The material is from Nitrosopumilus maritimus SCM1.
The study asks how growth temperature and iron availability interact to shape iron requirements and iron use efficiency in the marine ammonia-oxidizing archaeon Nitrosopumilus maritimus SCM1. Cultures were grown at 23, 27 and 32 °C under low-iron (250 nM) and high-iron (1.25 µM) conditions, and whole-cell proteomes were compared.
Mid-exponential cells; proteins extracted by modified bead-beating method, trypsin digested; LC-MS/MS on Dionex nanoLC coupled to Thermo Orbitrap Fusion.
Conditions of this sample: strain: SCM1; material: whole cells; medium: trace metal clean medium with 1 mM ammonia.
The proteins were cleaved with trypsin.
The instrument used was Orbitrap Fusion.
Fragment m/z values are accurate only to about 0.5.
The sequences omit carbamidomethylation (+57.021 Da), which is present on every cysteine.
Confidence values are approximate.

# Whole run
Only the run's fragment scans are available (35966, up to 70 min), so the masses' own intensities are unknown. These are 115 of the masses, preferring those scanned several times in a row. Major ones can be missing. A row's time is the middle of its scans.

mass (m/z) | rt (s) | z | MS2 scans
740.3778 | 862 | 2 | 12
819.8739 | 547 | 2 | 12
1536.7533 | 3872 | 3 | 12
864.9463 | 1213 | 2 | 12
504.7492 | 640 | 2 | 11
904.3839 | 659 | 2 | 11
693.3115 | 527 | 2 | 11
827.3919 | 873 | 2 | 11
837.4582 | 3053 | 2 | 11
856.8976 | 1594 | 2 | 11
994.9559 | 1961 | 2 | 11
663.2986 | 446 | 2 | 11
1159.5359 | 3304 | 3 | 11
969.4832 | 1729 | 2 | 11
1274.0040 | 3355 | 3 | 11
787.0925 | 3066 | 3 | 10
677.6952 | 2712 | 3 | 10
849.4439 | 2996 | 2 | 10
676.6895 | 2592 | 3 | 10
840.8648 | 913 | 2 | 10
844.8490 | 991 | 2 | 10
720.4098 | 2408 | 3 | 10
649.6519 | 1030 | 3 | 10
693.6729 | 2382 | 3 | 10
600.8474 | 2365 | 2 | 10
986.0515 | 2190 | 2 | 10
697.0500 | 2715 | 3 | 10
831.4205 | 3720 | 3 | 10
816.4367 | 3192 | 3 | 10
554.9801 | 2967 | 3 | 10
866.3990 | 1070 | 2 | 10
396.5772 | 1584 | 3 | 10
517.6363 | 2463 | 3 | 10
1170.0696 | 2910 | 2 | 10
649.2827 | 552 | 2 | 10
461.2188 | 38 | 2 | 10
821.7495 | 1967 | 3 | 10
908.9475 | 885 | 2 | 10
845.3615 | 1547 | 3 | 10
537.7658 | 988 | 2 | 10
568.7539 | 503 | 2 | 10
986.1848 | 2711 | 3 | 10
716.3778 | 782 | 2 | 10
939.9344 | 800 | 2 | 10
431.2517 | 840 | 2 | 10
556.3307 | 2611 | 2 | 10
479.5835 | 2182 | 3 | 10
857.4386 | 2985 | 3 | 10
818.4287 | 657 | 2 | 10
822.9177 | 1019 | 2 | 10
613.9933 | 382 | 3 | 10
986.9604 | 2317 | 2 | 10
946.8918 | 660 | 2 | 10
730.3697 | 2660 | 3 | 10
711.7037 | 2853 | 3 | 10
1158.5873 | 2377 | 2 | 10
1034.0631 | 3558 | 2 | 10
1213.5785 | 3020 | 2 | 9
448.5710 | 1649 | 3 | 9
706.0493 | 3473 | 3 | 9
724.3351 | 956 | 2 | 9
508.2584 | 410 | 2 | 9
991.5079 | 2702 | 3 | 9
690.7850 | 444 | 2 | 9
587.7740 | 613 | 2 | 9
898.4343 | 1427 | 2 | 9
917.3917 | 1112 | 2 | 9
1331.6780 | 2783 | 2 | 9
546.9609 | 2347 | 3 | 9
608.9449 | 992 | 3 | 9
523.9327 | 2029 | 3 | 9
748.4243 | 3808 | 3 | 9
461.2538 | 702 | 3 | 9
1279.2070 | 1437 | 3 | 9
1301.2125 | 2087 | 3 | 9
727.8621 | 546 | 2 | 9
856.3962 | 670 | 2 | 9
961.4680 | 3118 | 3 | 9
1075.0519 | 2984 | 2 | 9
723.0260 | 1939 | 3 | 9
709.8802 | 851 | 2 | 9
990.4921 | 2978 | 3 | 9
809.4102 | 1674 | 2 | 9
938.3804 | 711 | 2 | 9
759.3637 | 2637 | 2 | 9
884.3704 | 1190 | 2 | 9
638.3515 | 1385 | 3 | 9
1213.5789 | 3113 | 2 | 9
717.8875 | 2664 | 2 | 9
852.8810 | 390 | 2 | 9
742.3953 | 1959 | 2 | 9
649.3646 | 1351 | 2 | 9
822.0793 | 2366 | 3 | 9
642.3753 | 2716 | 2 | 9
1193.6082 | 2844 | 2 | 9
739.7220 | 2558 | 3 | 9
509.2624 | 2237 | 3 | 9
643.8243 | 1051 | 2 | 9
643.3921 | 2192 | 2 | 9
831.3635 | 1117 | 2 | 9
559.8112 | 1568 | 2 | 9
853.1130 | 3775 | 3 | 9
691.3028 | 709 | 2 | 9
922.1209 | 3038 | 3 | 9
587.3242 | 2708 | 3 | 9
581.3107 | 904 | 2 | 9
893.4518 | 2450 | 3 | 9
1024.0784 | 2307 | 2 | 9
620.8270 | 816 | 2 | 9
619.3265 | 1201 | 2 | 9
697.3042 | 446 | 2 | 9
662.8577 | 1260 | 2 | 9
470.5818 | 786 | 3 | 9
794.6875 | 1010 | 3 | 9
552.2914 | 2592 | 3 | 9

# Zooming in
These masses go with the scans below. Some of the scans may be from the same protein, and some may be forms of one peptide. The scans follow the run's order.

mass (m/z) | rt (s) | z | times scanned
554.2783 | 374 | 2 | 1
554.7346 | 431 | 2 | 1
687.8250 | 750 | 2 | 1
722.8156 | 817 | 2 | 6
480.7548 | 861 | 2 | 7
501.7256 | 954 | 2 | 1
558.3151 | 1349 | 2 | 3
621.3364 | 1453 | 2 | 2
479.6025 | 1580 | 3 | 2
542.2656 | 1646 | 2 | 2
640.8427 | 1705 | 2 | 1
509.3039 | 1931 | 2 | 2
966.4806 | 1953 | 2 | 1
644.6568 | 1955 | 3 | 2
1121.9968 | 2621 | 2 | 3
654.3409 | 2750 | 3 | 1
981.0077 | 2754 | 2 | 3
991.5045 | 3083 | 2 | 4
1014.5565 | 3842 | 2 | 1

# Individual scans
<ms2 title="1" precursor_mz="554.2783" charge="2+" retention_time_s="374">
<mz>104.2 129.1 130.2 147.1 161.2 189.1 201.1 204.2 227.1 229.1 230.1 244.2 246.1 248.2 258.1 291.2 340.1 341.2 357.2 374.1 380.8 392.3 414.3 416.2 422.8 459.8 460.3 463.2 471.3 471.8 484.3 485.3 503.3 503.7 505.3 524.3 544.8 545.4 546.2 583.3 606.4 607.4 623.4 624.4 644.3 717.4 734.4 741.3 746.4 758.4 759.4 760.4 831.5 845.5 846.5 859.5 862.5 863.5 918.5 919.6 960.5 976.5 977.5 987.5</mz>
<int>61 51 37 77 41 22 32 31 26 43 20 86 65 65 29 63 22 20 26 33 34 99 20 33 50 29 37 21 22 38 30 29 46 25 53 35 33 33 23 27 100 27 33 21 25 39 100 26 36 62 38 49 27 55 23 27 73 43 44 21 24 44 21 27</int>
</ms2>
ID: MNQQTLTSGK
Certainty: high
Other candidates: none in contention
From: Uncharacterized protein (Nmar_1246, A9A1G3)
Annotation: 129.1 (y1-18), 147.1 (y1), 204.2 (y2), 229.1 (b2-17), 246.1 (b2), 291.2 (y3), 357.2 (b3-17), 374.1 (b3), 392.3 (y4), 484.3 (b4-18), 505.3 (y5), 545.4 (parent-18(2+)), 606.4 (y6), 607.4 (y6+i), 734.4 (y7), 862.5 (y8), 863.5 (y8+i), 976.5 (y9), 977.5 (y9+i)

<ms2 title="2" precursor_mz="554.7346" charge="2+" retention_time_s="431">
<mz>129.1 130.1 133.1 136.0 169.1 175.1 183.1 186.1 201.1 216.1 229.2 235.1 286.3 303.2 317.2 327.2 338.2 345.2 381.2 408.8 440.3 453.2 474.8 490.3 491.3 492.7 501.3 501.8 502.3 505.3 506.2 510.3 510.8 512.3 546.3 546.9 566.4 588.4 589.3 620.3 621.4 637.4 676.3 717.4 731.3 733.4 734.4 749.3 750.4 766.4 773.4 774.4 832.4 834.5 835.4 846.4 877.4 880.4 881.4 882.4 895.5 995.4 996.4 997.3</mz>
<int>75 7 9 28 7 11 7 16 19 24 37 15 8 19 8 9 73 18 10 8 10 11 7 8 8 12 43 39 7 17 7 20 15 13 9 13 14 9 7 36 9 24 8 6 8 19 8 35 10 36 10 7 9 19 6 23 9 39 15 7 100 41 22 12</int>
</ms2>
ID: IDMEDSDGAR
Certainty: high
Other candidates: none in contention
From: Uncharacterized protein (Nmar_1799, A9A3Z5)
Annotation: 175.1 (y1), 201.1 (a2), 229.2 (b2), 286.3 (y3-17), 303.2 (y3), 505.3 (y5), 506.2 (y5+i), 620.3 (y6), 621.4 (y6+i), 731.3 (y7-18), 749.3 (y7), 750.4 (y7+i), 880.4 (y8), 881.4 (y8+i), 995.4 (y9), 996.4 (y9+i)

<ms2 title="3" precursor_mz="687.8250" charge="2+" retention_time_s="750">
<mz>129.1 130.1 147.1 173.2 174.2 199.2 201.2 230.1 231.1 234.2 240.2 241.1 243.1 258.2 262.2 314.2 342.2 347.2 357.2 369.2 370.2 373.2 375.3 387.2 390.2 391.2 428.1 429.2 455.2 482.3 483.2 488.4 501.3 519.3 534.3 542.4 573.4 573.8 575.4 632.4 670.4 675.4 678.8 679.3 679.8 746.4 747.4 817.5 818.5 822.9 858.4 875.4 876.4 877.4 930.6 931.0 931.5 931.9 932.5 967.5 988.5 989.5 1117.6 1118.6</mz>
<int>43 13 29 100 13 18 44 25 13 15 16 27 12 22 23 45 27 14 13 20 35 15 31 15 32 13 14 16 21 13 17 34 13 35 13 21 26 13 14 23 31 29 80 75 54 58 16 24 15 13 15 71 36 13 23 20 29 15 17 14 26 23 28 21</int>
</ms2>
ID: QEEIENIENEK
Certainty: high
Other candidates: none in contention
From: Oxidoreductase domain protein (Nmar_0247, A9A315)
Annotation: 129.1 (y1-18), 147.1 (y1), 230.1 (a2), 240.2 (b2-18), 241.1 (b2-17), 258.2 (b2), 369.2 (b3-18), 370.2 (b3-17), 373.2 (y3-17), 387.2 (b3), 390.2 (y3), 482.3 (b4-18), 483.2 (b4-17), 501.3 (y4-18), 519.3 (y4), 632.4 (y5), 678.8 (parent-18(2+)), 746.4 (y6), 747.4 (y6+i), 858.4 (y7-17), 875.4 (y7), 876.4 (y7+i), 967.5 (b8-18), 988.5 (y8), 1117.6 (y9), 1118.6 (y9+i)

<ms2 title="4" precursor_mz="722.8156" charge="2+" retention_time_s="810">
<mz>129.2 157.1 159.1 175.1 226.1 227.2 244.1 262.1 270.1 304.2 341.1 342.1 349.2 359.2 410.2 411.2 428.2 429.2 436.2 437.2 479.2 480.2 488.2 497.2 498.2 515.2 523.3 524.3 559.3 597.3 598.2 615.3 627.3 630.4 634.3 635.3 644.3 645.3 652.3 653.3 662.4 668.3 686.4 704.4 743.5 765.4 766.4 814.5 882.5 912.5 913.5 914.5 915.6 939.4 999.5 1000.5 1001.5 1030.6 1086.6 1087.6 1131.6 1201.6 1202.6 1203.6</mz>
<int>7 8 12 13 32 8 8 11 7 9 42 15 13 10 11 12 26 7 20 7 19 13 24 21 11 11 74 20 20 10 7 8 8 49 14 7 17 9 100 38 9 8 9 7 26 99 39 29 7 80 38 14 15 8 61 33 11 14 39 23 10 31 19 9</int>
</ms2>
ID: ENDSSFLESSSSR
Certainty: high
Other candidates: none in contention
From: Uncharacterized protein (Nmar_1246, A9A1G3)
Annotation: 157.1 (y1-18), 175.1 (y1), 226.1 (b2-18), 244.1 (b2), 262.1 (y2), 341.1 (b3-18), 349.2 (y3), 359.2 (b3), 428.2 (b4-18), 436.2 (y4), 437.2 (y4+i), 515.2 (b5-18), 523.3 (y5), 524.3 (y5+i), 634.3 (y6-18), 652.3 (y6), 653.3 (y6+i), 662.4 (b6-18), 765.4 (y7), 766.4 (y7+i), 912.5 (y8), 913.5 (y8+i), 999.5 (y9), 1000.5 (y9+i), 1086.6 (y10), 1087.6 (y10+i), 1201.6 (y11), 1202.6 (y11+i)

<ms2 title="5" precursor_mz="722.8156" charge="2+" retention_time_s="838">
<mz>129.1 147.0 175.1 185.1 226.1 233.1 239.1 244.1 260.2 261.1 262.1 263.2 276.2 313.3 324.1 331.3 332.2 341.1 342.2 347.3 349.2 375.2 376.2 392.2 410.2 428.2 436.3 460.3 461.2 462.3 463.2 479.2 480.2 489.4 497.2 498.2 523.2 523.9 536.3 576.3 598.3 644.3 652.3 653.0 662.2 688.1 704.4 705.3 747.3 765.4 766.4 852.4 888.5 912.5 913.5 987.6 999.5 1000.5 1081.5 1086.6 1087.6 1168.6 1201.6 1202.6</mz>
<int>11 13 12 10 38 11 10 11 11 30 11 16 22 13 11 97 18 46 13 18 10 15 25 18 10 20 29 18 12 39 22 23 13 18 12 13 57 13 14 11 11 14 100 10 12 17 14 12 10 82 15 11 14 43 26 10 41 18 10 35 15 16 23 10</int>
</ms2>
Same precursor as scan 4 and at about the same time. The peaks in common include that scan's y4, y5, y6, y7, y8, y9, y10 and y11.
ID: ENDSSFLESSSSR
Certainty: high
Other candidates: none in contention
From: Uncharacterized protein (Nmar_1246, A9A1G3)
Annotation: 175.1 (y1), 226.1 (b2-18), 244.1 (b2), 331.3 (a3), 341.1 (b3-18), 349.2 (y3), 428.2 (b4-18), 436.3 (y4), 523.2 (y5), 652.3 (y6), 662.2 (b6-18), 765.4 (y7), 766.4 (y7+i), 912.5 (y8), 913.5 (y8+i), 999.5 (y9), 1000.5 (y9+i), 1086.6 (y10), 1087.6 (y10+i), 1201.6 (y11), 1202.6 (y11+i)

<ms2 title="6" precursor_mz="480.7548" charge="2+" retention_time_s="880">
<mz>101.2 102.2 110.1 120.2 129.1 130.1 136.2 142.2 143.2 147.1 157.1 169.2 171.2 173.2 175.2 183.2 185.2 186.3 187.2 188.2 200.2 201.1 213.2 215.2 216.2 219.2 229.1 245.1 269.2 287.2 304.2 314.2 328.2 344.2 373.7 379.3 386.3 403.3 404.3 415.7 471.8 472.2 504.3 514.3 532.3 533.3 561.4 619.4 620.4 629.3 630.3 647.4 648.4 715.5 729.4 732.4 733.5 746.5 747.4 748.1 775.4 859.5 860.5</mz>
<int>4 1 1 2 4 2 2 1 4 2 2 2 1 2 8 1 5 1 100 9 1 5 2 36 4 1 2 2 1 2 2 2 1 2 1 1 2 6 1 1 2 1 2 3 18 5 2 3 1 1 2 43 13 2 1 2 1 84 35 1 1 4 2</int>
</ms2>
ID: TLVDEVER
Certainty: high
Other candidates: none in contention
From: Probable endonuclease 4 (nfo, A9A555)
Annotation: 157.1 (y1-18), 175.2 (y1), 187.2 (a2), 215.2 (b2), 287.2 (y2-17), 304.2 (y2), 386.3 (y3-17), 403.3 (y3), 404.3 (y3+i), 514.3 (y4-18), 532.3 (y4), 533.3 (y4+i), 630.3 (y5-17), 647.4 (y5), 648.4 (y5+i), 746.5 (y6), 747.4 (y6+i), 859.5 (y7), 860.5 (y7+i)

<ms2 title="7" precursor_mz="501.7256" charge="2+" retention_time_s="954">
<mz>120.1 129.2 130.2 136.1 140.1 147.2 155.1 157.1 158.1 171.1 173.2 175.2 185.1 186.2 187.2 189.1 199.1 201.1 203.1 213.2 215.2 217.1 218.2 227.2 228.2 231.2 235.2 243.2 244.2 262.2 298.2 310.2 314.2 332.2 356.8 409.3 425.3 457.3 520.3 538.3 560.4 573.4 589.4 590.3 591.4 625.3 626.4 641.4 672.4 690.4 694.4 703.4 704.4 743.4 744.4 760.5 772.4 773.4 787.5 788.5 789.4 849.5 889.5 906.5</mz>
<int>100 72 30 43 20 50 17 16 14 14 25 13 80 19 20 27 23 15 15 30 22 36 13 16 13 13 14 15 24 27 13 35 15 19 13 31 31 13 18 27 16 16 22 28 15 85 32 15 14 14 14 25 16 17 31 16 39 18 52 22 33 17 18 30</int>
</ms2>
ID: ETFSEFDK
Certainty: high
Other candidates: none in contention
From: Probable endonuclease 4 (nfo, A9A555)
Annotation: 120.1 (Imm-F), 129.2 (y1-18), 147.2 (y1), 203.1 (a2), 213.2 (b2-18), 231.2 (b2), 244.2 (y2-18), 262.2 (y2), 409.3 (y3), 520.3 (y4-18), 538.3 (y4), 625.3 (y5), 626.4 (y5+i), 772.4 (y6), 773.4 (y6+i)

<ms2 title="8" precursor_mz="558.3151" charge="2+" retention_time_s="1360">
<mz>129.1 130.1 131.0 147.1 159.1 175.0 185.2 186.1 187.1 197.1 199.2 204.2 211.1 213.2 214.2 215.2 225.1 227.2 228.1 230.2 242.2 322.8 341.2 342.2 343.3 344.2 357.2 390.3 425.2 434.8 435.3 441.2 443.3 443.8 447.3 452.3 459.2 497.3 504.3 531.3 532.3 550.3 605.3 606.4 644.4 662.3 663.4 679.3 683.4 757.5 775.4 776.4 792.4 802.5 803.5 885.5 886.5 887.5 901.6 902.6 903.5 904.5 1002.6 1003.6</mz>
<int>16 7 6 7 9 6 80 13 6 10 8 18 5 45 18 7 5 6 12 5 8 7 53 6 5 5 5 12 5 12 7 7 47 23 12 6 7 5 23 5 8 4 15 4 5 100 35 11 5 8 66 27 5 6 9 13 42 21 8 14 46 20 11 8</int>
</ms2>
ID: IVQIGTGGWGK
Certainty: high
Other candidates: none in contention
From: Oxidoreductase domain protein (Nmar_0247, A9A315)
Annotation: 129.1 (y1-18), 147.1 (y1), 159.1 (Imm-W), 185.2 (a2), 204.2 (y2), 213.2 (b2), 341.2 (b3), 390.3 (y3), 443.3 (y9-18(2+)), 447.3 (y4), 452.3 (y9(2+)), 504.3 (y5), 605.3 (y6), 606.4 (y6+i), 644.4 (y7-18), 662.3 (y7), 663.4 (y7+i), 757.5 (y8-18), 775.4 (y8), 776.4 (y8+i), 885.5 (y9-18), 903.5 (y9), 904.5 (y9+i), 1002.6 (y10), 1003.6 (y10+i)

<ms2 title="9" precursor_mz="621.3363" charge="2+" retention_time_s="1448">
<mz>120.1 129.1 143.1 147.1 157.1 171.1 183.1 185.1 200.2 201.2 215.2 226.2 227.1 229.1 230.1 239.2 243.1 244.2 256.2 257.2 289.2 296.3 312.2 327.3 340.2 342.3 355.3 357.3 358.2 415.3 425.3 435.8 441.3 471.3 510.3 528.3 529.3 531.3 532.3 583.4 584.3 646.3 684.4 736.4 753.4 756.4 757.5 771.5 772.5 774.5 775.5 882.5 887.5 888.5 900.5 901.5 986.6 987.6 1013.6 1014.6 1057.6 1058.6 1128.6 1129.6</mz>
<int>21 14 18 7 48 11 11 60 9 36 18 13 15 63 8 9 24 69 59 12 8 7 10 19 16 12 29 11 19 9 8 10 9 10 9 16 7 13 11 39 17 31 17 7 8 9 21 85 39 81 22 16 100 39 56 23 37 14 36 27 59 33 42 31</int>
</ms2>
ID: IDLESTPEIPK
Certainty: high
Other candidates: none in contention
From: Uncharacterized protein (Nmar_1246, A9A1G3)
Annotation: 129.1 (y1-18), 147.1 (y1), 201.2 (a2), 226.2 (y2-18), 229.1 (b2), 244.2 (y2), 340.2 (y3-17), 342.3 (b3), 357.3 (y3), 471.3 (b4), 583.4 (y5), 584.3 (y5+i), 684.4 (y6), 753.4 (y7-18), 756.4 (b7), 771.5 (y7), 772.5 (y7+i), 882.5 (y8-18), 900.5 (y8), 901.5 (y8+i), 1013.6 (y9), 1014.6 (y9+i), 1128.6 (y10), 1129.6 (y10+i)

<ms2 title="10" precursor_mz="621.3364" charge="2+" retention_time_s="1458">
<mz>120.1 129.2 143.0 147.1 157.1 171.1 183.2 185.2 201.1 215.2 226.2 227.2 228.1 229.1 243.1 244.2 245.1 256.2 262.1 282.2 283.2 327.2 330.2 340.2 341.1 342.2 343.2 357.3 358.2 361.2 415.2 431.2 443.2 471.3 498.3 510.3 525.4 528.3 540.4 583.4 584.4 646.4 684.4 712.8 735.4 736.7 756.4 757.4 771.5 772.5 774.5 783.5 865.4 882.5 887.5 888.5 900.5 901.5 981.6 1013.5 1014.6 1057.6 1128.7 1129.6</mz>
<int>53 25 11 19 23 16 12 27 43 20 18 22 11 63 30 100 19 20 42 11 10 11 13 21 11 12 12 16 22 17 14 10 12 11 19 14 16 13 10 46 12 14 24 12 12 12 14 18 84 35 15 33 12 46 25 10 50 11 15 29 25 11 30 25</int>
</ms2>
The same precursor as scan 9 and at about the same time. Shared peaks include scan 9's y2, y3, y5, y6, y7, y8, y9 and y10.
ID: IDLESTPEIPK
Certainty: high
Other candidates: none in contention
From: Uncharacterized protein (Nmar_1246, A9A1G3)
Annotation: 129.2 (y1-18), 147.1 (y1), 201.1 (a2), 226.2 (y2-18), 227.2 (y2-17), 229.1 (b2), 244.2 (y2), 340.2 (y3-17), 342.2 (b3), 357.3 (y3), 443.2 (a4), 471.3 (b4), 540.4 (b5-18), 583.4 (y5), 584.4 (y5+i), 684.4 (y6), 756.4 (b7), 771.5 (y7), 772.5 (y7+i), 900.5 (y8), 901.5 (y8+i), 1013.5 (y9), 1128.7 (y10), 1129.6 (y10+i)

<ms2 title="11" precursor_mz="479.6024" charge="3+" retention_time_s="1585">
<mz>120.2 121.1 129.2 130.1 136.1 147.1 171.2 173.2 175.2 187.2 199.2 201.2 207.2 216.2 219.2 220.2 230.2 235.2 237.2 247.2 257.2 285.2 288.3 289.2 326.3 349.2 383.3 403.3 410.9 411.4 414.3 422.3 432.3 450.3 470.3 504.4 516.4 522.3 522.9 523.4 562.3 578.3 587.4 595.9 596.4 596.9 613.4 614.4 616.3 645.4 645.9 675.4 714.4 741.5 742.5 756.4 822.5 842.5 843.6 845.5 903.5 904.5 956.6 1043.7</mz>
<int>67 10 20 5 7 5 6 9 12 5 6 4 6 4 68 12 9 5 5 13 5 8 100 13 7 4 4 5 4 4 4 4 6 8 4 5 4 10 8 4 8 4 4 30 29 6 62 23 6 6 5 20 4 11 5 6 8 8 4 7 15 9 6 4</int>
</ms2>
ID: FVFSNTKPIDIR
Certainty: high
Other candidates: none in contention
From: Uncharacterized protein (Nmar_1246, A9A1G3)
Annotation: 120.2 (Imm-F), 175.2 (y1), 219.2 (a2), 230.2 (b2-17), 247.2 (b2), 288.3 (y2), 403.3 (y3), 516.4 (y4), 522.3 (y9(2+)), 578.3 (b5-17), 595.9 (y10(2+)), 613.4 (y5), 614.4 (y5+i), 645.4 (y11(2+)), 741.5 (y6), 742.5 (y6+i), 842.5 (y7), 843.6 (y7+i), 903.5 (b8-18), 904.5 (b8-18+i), 956.6 (y8), 1043.7 (y9)

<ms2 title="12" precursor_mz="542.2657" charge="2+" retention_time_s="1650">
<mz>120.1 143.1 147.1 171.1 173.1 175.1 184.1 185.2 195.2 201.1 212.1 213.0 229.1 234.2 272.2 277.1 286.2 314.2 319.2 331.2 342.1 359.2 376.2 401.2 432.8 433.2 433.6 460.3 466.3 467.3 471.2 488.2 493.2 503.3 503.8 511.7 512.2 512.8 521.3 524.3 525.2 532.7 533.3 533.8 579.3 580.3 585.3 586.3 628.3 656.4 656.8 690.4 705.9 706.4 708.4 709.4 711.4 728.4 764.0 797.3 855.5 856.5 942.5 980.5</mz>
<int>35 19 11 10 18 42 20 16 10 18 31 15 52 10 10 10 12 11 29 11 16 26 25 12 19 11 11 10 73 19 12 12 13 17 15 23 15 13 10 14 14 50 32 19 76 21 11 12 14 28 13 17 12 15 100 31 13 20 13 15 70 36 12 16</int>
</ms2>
ID: NNFELFSGR
Certainty: high
Other candidates: none in contention
From: Uncharacterized protein (Nmar_0612, A9A379)
Annotation: 120.1 (Imm-F), 175.1 (y1), 201.1 (a2), 212.1 (b2-17), 229.1 (b2), 319.2 (y3), 359.2 (b3-17), 376.2 (b3), 466.3 (y4), 467.3 (y4+i), 488.2 (b4-17), 533.3 (parent-18(2+)), 579.3 (y5), 580.3 (y5+i), 690.4 (y6-18), 708.4 (y6), 709.4 (y6+i), 855.5 (y7), 856.5 (y7+i)

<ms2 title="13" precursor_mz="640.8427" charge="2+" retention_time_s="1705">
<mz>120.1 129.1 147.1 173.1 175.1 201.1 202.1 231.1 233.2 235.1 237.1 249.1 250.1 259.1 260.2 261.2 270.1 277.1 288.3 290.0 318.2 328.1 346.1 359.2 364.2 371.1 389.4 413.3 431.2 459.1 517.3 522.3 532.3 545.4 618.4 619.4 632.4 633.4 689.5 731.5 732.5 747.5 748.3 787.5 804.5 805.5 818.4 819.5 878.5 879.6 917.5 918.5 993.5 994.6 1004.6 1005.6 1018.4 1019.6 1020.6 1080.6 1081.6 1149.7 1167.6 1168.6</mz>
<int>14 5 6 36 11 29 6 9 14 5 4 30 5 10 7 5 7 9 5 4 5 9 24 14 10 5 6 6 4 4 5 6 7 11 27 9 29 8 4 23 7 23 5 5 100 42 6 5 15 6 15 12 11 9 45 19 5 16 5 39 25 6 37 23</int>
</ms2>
ID: ISSDFITQEIK
Certainty: high
Other candidates: none in contention
From: Oxidoreductase domain protein (Nmar_0247, A9A315)
Annotation: 120.1 (Imm-F), 129.1 (y1-18), 147.1 (y1), 173.1 (a2), 201.1 (b2), 270.1 (b3-18), 288.3 (b3), 389.4 (y3), 517.3 (y4), 522.3 (a5), 618.4 (y5), 619.4 (y5+i), 731.5 (y6), 732.5 (y6+i), 878.5 (y7), 879.6 (y7+i), 993.5 (y8), 994.6 (y8+i), 1080.6 (y9), 1081.6 (y9+i), 1149.7 (y10-18), 1167.6 (y10), 1168.6 (y10+i)

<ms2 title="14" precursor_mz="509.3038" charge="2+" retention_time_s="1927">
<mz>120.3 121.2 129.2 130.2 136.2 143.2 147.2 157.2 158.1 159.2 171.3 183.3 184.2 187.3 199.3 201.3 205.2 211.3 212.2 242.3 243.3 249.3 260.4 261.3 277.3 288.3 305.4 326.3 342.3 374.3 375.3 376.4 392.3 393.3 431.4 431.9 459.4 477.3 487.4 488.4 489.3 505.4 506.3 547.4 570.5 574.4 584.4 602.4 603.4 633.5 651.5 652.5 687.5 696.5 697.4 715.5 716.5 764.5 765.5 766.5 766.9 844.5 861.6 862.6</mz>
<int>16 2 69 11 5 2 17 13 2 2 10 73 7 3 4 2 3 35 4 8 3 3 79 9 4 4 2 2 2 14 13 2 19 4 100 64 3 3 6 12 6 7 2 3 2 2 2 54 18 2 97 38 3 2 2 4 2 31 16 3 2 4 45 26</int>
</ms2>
ID: GVPIYLDLK
Certainty: high
Other candidates: none in contention
From: Oxidoreductase domain protein (Nmar_0247, A9A315)
Annotation: 129.2 (a2), 136.2 (Imm-Y), 147.2 (y1), 157.2 (b2), 242.3 (y2-18), 260.4 (y2), 326.3 (y5(2+)), 375.3 (y3), 376.4 (y3+i), 431.4 (y7(2+)), 488.4 (y4), 633.5 (y5-18), 651.5 (y5), 652.5 (y5+i), 764.5 (y6), 765.5 (y6+i), 844.5 (y7-17), 861.6 (y7), 862.6 (y7+i)

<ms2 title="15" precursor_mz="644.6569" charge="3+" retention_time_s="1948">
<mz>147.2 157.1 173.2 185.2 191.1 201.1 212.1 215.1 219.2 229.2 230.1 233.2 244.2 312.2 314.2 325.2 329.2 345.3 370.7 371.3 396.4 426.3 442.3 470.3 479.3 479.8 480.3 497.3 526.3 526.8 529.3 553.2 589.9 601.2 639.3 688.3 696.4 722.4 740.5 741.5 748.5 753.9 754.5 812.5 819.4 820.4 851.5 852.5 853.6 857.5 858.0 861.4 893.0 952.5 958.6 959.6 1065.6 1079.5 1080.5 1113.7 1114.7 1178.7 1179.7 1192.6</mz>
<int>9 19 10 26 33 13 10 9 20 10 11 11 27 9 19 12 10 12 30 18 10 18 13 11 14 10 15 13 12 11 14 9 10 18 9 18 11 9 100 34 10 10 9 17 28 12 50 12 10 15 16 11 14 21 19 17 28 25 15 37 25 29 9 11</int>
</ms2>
ID: FATCAHMPYLPNLATPK
Certainty: high
Other candidates: none in contention
From: Probable endonuclease 4 (nfo, A9A555)
Annotation: 147.2 (y1), 173.2 (y3(2+)), 191.1 (a2), 201.1 (b2-18), 219.2 (b2), 244.2 (y2), 345.3 (y3), 370.7 (y7(2+)), 480.3 (b4), 529.3 (y5), 688.3 (b6), 722.4 (y7-18), 740.5 (y7), 741.5 (y7+i), 819.4 (b7), 820.4 (b7+i), 857.5 (y15(2+)), 893.0 (y16(2+)), 1079.5 (b9), 1080.5 (b9+i), 1113.7 (y10), 1114.7 (y10+i), 1192.6 (b10)

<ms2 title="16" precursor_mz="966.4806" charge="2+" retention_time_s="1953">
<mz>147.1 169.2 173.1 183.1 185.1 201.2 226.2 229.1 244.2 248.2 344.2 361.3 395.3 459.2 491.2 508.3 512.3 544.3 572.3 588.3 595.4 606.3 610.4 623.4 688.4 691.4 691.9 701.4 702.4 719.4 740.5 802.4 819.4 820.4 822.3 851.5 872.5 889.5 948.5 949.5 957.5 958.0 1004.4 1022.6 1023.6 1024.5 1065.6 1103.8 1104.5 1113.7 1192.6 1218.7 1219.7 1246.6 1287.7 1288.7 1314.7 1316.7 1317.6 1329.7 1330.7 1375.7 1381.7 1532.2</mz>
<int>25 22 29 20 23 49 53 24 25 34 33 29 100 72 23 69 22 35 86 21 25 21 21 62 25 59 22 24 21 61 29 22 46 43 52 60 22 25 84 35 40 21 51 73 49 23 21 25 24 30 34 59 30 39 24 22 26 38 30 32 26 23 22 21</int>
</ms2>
Same neutral mass as scan 15, in a different charge state and at about the same time. Recurring here: scan 15's b6, b7, b10, y1, y2, y7 and y10.
ID: FATCAHMPYLPNLATPK
Certainty: high
Other candidates: none in contention
From: Probable endonuclease 4 (nfo, A9A555)
Annotation: 147.1 (y1), 201.2 (b2-18), 226.2 (y2-18), 244.2 (y2), 512.3 (y5-17), 688.4 (b6), 691.4 (y12(2+)), 740.5 (y7), 819.4 (b7), 957.5 (parent-18(2+)), 1113.7 (y10), 1192.6 (b10), 1375.7 (a12), 1381.7 (y12)

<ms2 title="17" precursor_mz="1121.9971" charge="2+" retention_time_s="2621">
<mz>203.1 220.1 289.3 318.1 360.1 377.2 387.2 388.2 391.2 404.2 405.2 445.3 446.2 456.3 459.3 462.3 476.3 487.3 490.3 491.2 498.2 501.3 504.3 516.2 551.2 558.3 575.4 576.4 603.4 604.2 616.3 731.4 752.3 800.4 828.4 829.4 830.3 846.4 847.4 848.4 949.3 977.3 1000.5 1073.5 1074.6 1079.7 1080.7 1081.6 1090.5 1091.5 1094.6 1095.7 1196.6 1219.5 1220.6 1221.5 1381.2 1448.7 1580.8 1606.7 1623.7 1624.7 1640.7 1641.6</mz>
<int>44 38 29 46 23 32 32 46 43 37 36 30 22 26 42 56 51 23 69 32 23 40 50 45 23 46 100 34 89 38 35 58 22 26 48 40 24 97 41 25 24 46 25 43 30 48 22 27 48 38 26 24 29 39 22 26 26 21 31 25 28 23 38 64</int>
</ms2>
ID: LGLGYVPQNFEDDMIESDNS
Certainty: fairly high
Other candidates: none in contention
From: Uncharacterized protein (Nmar_0612, A9A379)
Annotation: 220.1 (y2), 487.3 (b5-17), 504.3 (b5), 551.2 (y5), 603.4 (b6), 604.2 (b6+i), 800.4 (a8), 828.4 (b8), 1448.7 (b13), 1623.7 (y14-17), 1624.7 (y14-17+i), 1640.7 (y14)

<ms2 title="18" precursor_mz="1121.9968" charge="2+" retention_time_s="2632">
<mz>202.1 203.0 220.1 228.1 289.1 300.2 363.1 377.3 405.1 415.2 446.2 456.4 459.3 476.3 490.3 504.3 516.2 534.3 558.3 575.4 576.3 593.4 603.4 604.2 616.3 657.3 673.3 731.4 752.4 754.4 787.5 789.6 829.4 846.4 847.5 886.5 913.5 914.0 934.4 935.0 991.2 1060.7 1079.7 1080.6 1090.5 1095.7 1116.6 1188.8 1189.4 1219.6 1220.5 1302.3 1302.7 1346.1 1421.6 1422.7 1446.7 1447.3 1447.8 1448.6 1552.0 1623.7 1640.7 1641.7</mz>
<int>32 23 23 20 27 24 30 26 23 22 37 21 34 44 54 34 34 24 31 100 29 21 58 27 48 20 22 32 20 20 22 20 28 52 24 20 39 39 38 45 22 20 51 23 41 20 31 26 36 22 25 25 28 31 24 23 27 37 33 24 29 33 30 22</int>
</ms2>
The same precursor as scan 17 and at about the same time. Shared peaks include scan 17's b5, b6, y2 and y14.
ID: LGLGYVPQNFEDDMIESDNS
Certainty: low
Other candidates: none in contention
From: Uncharacterized protein (Nmar_0612, A9A379), if the peptide is right
Annotation: 220.1 (y2), 405.1 (y4-17), 476.3 (a5), 504.3 (b5), 534.3 (y5-17), 603.4 (b6), 604.2 (b6+i), 1640.7 (y14), 1641.7 (y14+i)

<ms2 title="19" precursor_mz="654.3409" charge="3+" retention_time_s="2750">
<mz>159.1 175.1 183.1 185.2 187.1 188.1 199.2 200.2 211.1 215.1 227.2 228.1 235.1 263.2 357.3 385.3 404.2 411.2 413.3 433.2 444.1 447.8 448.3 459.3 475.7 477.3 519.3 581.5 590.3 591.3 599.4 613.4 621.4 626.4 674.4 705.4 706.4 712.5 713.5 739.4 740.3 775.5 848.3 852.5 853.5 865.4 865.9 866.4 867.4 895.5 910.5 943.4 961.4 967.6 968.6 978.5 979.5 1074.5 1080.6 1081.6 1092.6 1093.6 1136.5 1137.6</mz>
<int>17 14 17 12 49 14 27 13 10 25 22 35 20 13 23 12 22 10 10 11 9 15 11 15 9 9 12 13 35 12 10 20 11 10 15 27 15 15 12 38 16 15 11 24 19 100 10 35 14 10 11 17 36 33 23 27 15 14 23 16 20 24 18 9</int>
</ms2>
ID: ILSELGVLSAICDADTQR
Certainty: high
Other candidates: none in contention
From: Oxidoreductase domain protein (Nmar_0247, A9A315)
Annotation: 175.1 (y1), 199.2 (a2), 227.2 (b2), 404.2 (y3), 433.2 (y7(2+)), 447.8 (b9-18(2+)), 519.3 (y4), 590.3 (y5), 591.3 (y5+i), 613.4 (b6), 705.4 (y6), 706.4 (y6+i), 712.5 (b7), 848.3 (y7-17), 865.4 (y7), 961.4 (y8-17), 978.5 (y8), 979.5 (y8+i), 1136.5 (y10), 1137.6 (y10+i)

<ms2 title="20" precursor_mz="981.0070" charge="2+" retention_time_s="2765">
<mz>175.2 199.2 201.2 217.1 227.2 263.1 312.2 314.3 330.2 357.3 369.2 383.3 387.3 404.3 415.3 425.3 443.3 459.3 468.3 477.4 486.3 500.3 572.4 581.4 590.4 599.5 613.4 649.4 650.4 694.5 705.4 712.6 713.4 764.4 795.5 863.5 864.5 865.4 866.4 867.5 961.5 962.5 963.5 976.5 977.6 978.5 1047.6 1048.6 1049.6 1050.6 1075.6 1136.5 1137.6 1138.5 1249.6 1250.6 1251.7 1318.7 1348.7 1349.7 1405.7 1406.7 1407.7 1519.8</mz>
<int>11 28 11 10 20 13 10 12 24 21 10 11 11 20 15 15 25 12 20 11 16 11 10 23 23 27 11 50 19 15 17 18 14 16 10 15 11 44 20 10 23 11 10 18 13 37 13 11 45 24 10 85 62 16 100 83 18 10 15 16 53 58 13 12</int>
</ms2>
The same neutral mass as scan 19, at another charge and at about the same time. The peaks in common include scan 19's b7, y1, y3, y5, y6, y7, y8 and y10.
ID: ILSELGVLSAICDADTQR
Certainty: high
Other candidates: none in contention
From: Oxidoreductase domain protein (Nmar_0247, A9A315)
Annotation: 175.2 (y1), 199.2 (a2), 227.2 (b2), 314.3 (b3), 387.3 (y3-17), 404.3 (y3), 415.3 (a4), 425.3 (b4-18), 443.3 (b4), 572.4 (y5-18), 590.4 (y5), 613.4 (b6), 694.5 (b7-18), 705.4 (y6), 712.6 (b7), 865.4 (y7), 866.4 (y7+i), 961.5 (y8-17), 962.5 (y8-17+i), 978.5 (y8), 1049.6 (y9), 1050.6 (y9+i), 1136.5 (y10), 1137.6 (y10+i), 1249.6 (y11), 1250.6 (y11+i), 1348.7 (y12), 1405.7 (y13), 1406.7 (y13+i)

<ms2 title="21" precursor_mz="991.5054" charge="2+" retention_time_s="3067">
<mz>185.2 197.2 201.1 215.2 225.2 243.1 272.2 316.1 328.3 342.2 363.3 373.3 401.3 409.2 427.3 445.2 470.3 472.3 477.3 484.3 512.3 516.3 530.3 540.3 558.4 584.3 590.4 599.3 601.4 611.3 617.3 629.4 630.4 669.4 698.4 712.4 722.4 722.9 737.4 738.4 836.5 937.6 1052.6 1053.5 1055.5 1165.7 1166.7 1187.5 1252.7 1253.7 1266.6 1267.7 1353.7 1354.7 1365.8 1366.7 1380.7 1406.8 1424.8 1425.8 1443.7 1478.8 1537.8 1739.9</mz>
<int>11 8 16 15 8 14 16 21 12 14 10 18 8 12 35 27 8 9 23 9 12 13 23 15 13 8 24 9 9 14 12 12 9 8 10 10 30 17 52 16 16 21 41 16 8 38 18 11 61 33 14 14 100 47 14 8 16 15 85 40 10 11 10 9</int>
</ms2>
ID: ELSDLATSLDTVFLNSEK
Certainty: high
Other candidates: none in contention
From: Uncharacterized protein (Nmar_0612, A9A379)
Annotation: 215.2 (a2), 225.2 (b2-18), 243.1 (b2), 363.3 (y3), 427.3 (b4-18), 445.2 (b4), 477.3 (y4), 530.3 (a5), 540.3 (b5-18), 558.4 (b5), 590.4 (y5), 601.4 (a6), 611.3 (b6-18), 629.4 (b6), 712.4 (b7-18), 737.4 (y6), 738.4 (y6+i), 836.5 (y7), 937.6 (y8), 1052.6 (y9), 1053.5 (y9+i), 1165.7 (y10), 1166.7 (y10+i), 1252.7 (y11), 1253.7 (y11+i), 1353.7 (y12), 1354.7 (y12+i), 1406.8 (y13-18), 1424.8 (y13), 1425.8 (y13+i), 1537.8 (y14), 1739.9 (y16)

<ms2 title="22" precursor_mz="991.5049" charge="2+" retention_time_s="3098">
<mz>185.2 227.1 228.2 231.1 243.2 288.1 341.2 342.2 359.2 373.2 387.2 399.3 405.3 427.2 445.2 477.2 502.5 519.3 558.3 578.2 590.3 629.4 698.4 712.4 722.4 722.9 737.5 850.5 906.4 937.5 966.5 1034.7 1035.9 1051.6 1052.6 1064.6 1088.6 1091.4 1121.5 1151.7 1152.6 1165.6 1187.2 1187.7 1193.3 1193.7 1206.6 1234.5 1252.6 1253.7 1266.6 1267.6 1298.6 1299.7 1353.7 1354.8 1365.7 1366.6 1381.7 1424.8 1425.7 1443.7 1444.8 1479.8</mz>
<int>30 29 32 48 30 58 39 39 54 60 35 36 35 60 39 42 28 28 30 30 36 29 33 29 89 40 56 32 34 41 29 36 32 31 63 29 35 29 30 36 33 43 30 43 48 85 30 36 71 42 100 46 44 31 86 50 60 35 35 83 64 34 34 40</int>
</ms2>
Same precursor as scan 21. Shared peaks include scan 21's y5, y6, y8, y9, y10, y11, y12 and y13.
ID: ELSDLATSLDTVFLNSEK
Certainty: high
Other candidates: none in contention
From: Uncharacterized protein (Nmar_0612, A9A379)
Annotation: 243.2 (b2), 427.2 (b4-18), 445.2 (b4), 477.2 (y4), 558.3 (b5), 590.3 (y5), 629.4 (b6), 712.4 (b7-18), 737.5 (y6), 937.5 (y8), 1052.6 (y9), 1165.6 (y10), 1252.6 (y11), 1253.7 (y11+i), 1353.7 (y12), 1354.8 (y12+i), 1424.8 (y13), 1425.7 (y13+i)

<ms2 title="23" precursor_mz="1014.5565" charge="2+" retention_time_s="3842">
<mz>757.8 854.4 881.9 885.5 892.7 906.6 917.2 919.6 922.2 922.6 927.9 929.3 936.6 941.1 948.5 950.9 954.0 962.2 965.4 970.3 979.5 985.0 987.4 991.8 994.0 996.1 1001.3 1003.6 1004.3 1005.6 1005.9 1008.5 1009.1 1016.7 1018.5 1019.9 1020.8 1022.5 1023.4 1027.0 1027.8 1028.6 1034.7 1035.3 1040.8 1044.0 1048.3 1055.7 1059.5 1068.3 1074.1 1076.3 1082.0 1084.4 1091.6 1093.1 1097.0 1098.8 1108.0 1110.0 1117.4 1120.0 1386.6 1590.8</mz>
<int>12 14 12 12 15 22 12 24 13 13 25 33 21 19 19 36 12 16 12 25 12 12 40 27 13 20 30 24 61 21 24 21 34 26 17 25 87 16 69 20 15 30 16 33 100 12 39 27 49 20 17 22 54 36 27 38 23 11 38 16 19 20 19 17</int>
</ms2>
ID: QEPLLLEIQSFLNAVEGK
Certainty: low
Other candidates: PDAVARNLVGEVISRFER (very low)
The fragments do not clearly separate these candidates.
From: Oxidoreductase domain protein (Nmar_0247, A9A315), if the peptide is right
Annotation under the best match: 919.6 (b8-17), 936.6 (b8), 950.9 (y17(2+))

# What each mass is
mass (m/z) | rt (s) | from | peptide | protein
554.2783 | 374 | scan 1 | MNQQTLTSGK | Uncharacterized protein (A9A1G3)
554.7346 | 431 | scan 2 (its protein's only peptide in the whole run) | IDMEDSDGAR | Uncharacterized protein (A9A3Z5) (rests on one peptide)
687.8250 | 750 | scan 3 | QEEIENIENEK | Oxidoreductase domain protein (A9A315)
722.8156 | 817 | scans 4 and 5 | ENDSSFLESSSSR | Uncharacterized protein (A9A1G3)
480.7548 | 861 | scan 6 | TLVDEVER | nfo
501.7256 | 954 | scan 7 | ETFSEFDK | nfo
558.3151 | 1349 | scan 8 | IVQIGTGGWGK | Oxidoreductase domain protein (A9A315)
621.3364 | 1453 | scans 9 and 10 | IDLESTPEIPK | Uncharacterized protein (A9A1G3)
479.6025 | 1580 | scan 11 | FVFSNTKPIDIR | Uncharacterized protein (A9A1G3)
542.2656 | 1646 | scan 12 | NNFELFSGR | Uncharacterized protein (A9A379)
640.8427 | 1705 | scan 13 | ISSDFITQEIK | Oxidoreductase domain protein (A9A315)
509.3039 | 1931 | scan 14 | GVPIYLDLK | Oxidoreductase domain protein (A9A315)
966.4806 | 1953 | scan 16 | FATCAHMPYLPNLATPK | nfo
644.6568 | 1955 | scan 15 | FATCAHMPYLPNLATPK | nfo
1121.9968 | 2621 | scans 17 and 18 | LGLGYVPQNFEDDMIESDNS | Uncharacterized protein (A9A379)
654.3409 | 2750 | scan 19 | ILSELGVLSAICDADTQR | Oxidoreductase domain protein (A9A315)
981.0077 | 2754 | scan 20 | ILSELGVLSAICDADTQR | Oxidoreductase domain protein (A9A315)
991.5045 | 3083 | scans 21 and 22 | ELSDLATSLDTVFLNSEK | Uncharacterized protein (A9A379)
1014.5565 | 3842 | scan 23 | QEPLLLEIQSFLNAVEGK (only a guess) | Oxidoreductase domain protein (A9A315), if the peptide is right

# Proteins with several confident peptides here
- Scans 1, 4, 5, 9, 10 and 11: 4 peptides of Uncharacterized protein (Nmar_1246, A9A1G3). These scans cover residues 1-23, 45-56 and 110-120 of its 171 residues.
- Scans 3, 8, 13, 14, 19 and 20: 5 peptides of Oxidoreductase domain protein (Nmar_0247, A9A315). These scans cover residues 3-13, 18-35, 234-244, 248-258 and 303-311 of its 311 residues. Scan 23 may belong here too.
- Scans 6, 7, 15 and 16: 3 peptides of Probable endonuclease 4 (nfo, A9A555). These scans cover residues 63-79, 89-96 and 196-203 of its 279 residues.
- Scans 12, 17, 21 and 22: 3 peptides of Uncharacterized protein (Nmar_0612, A9A379). These scans cover residues 136-153, 249-257 and 266-285 of its 285 residues. Scan 18 may belong here too.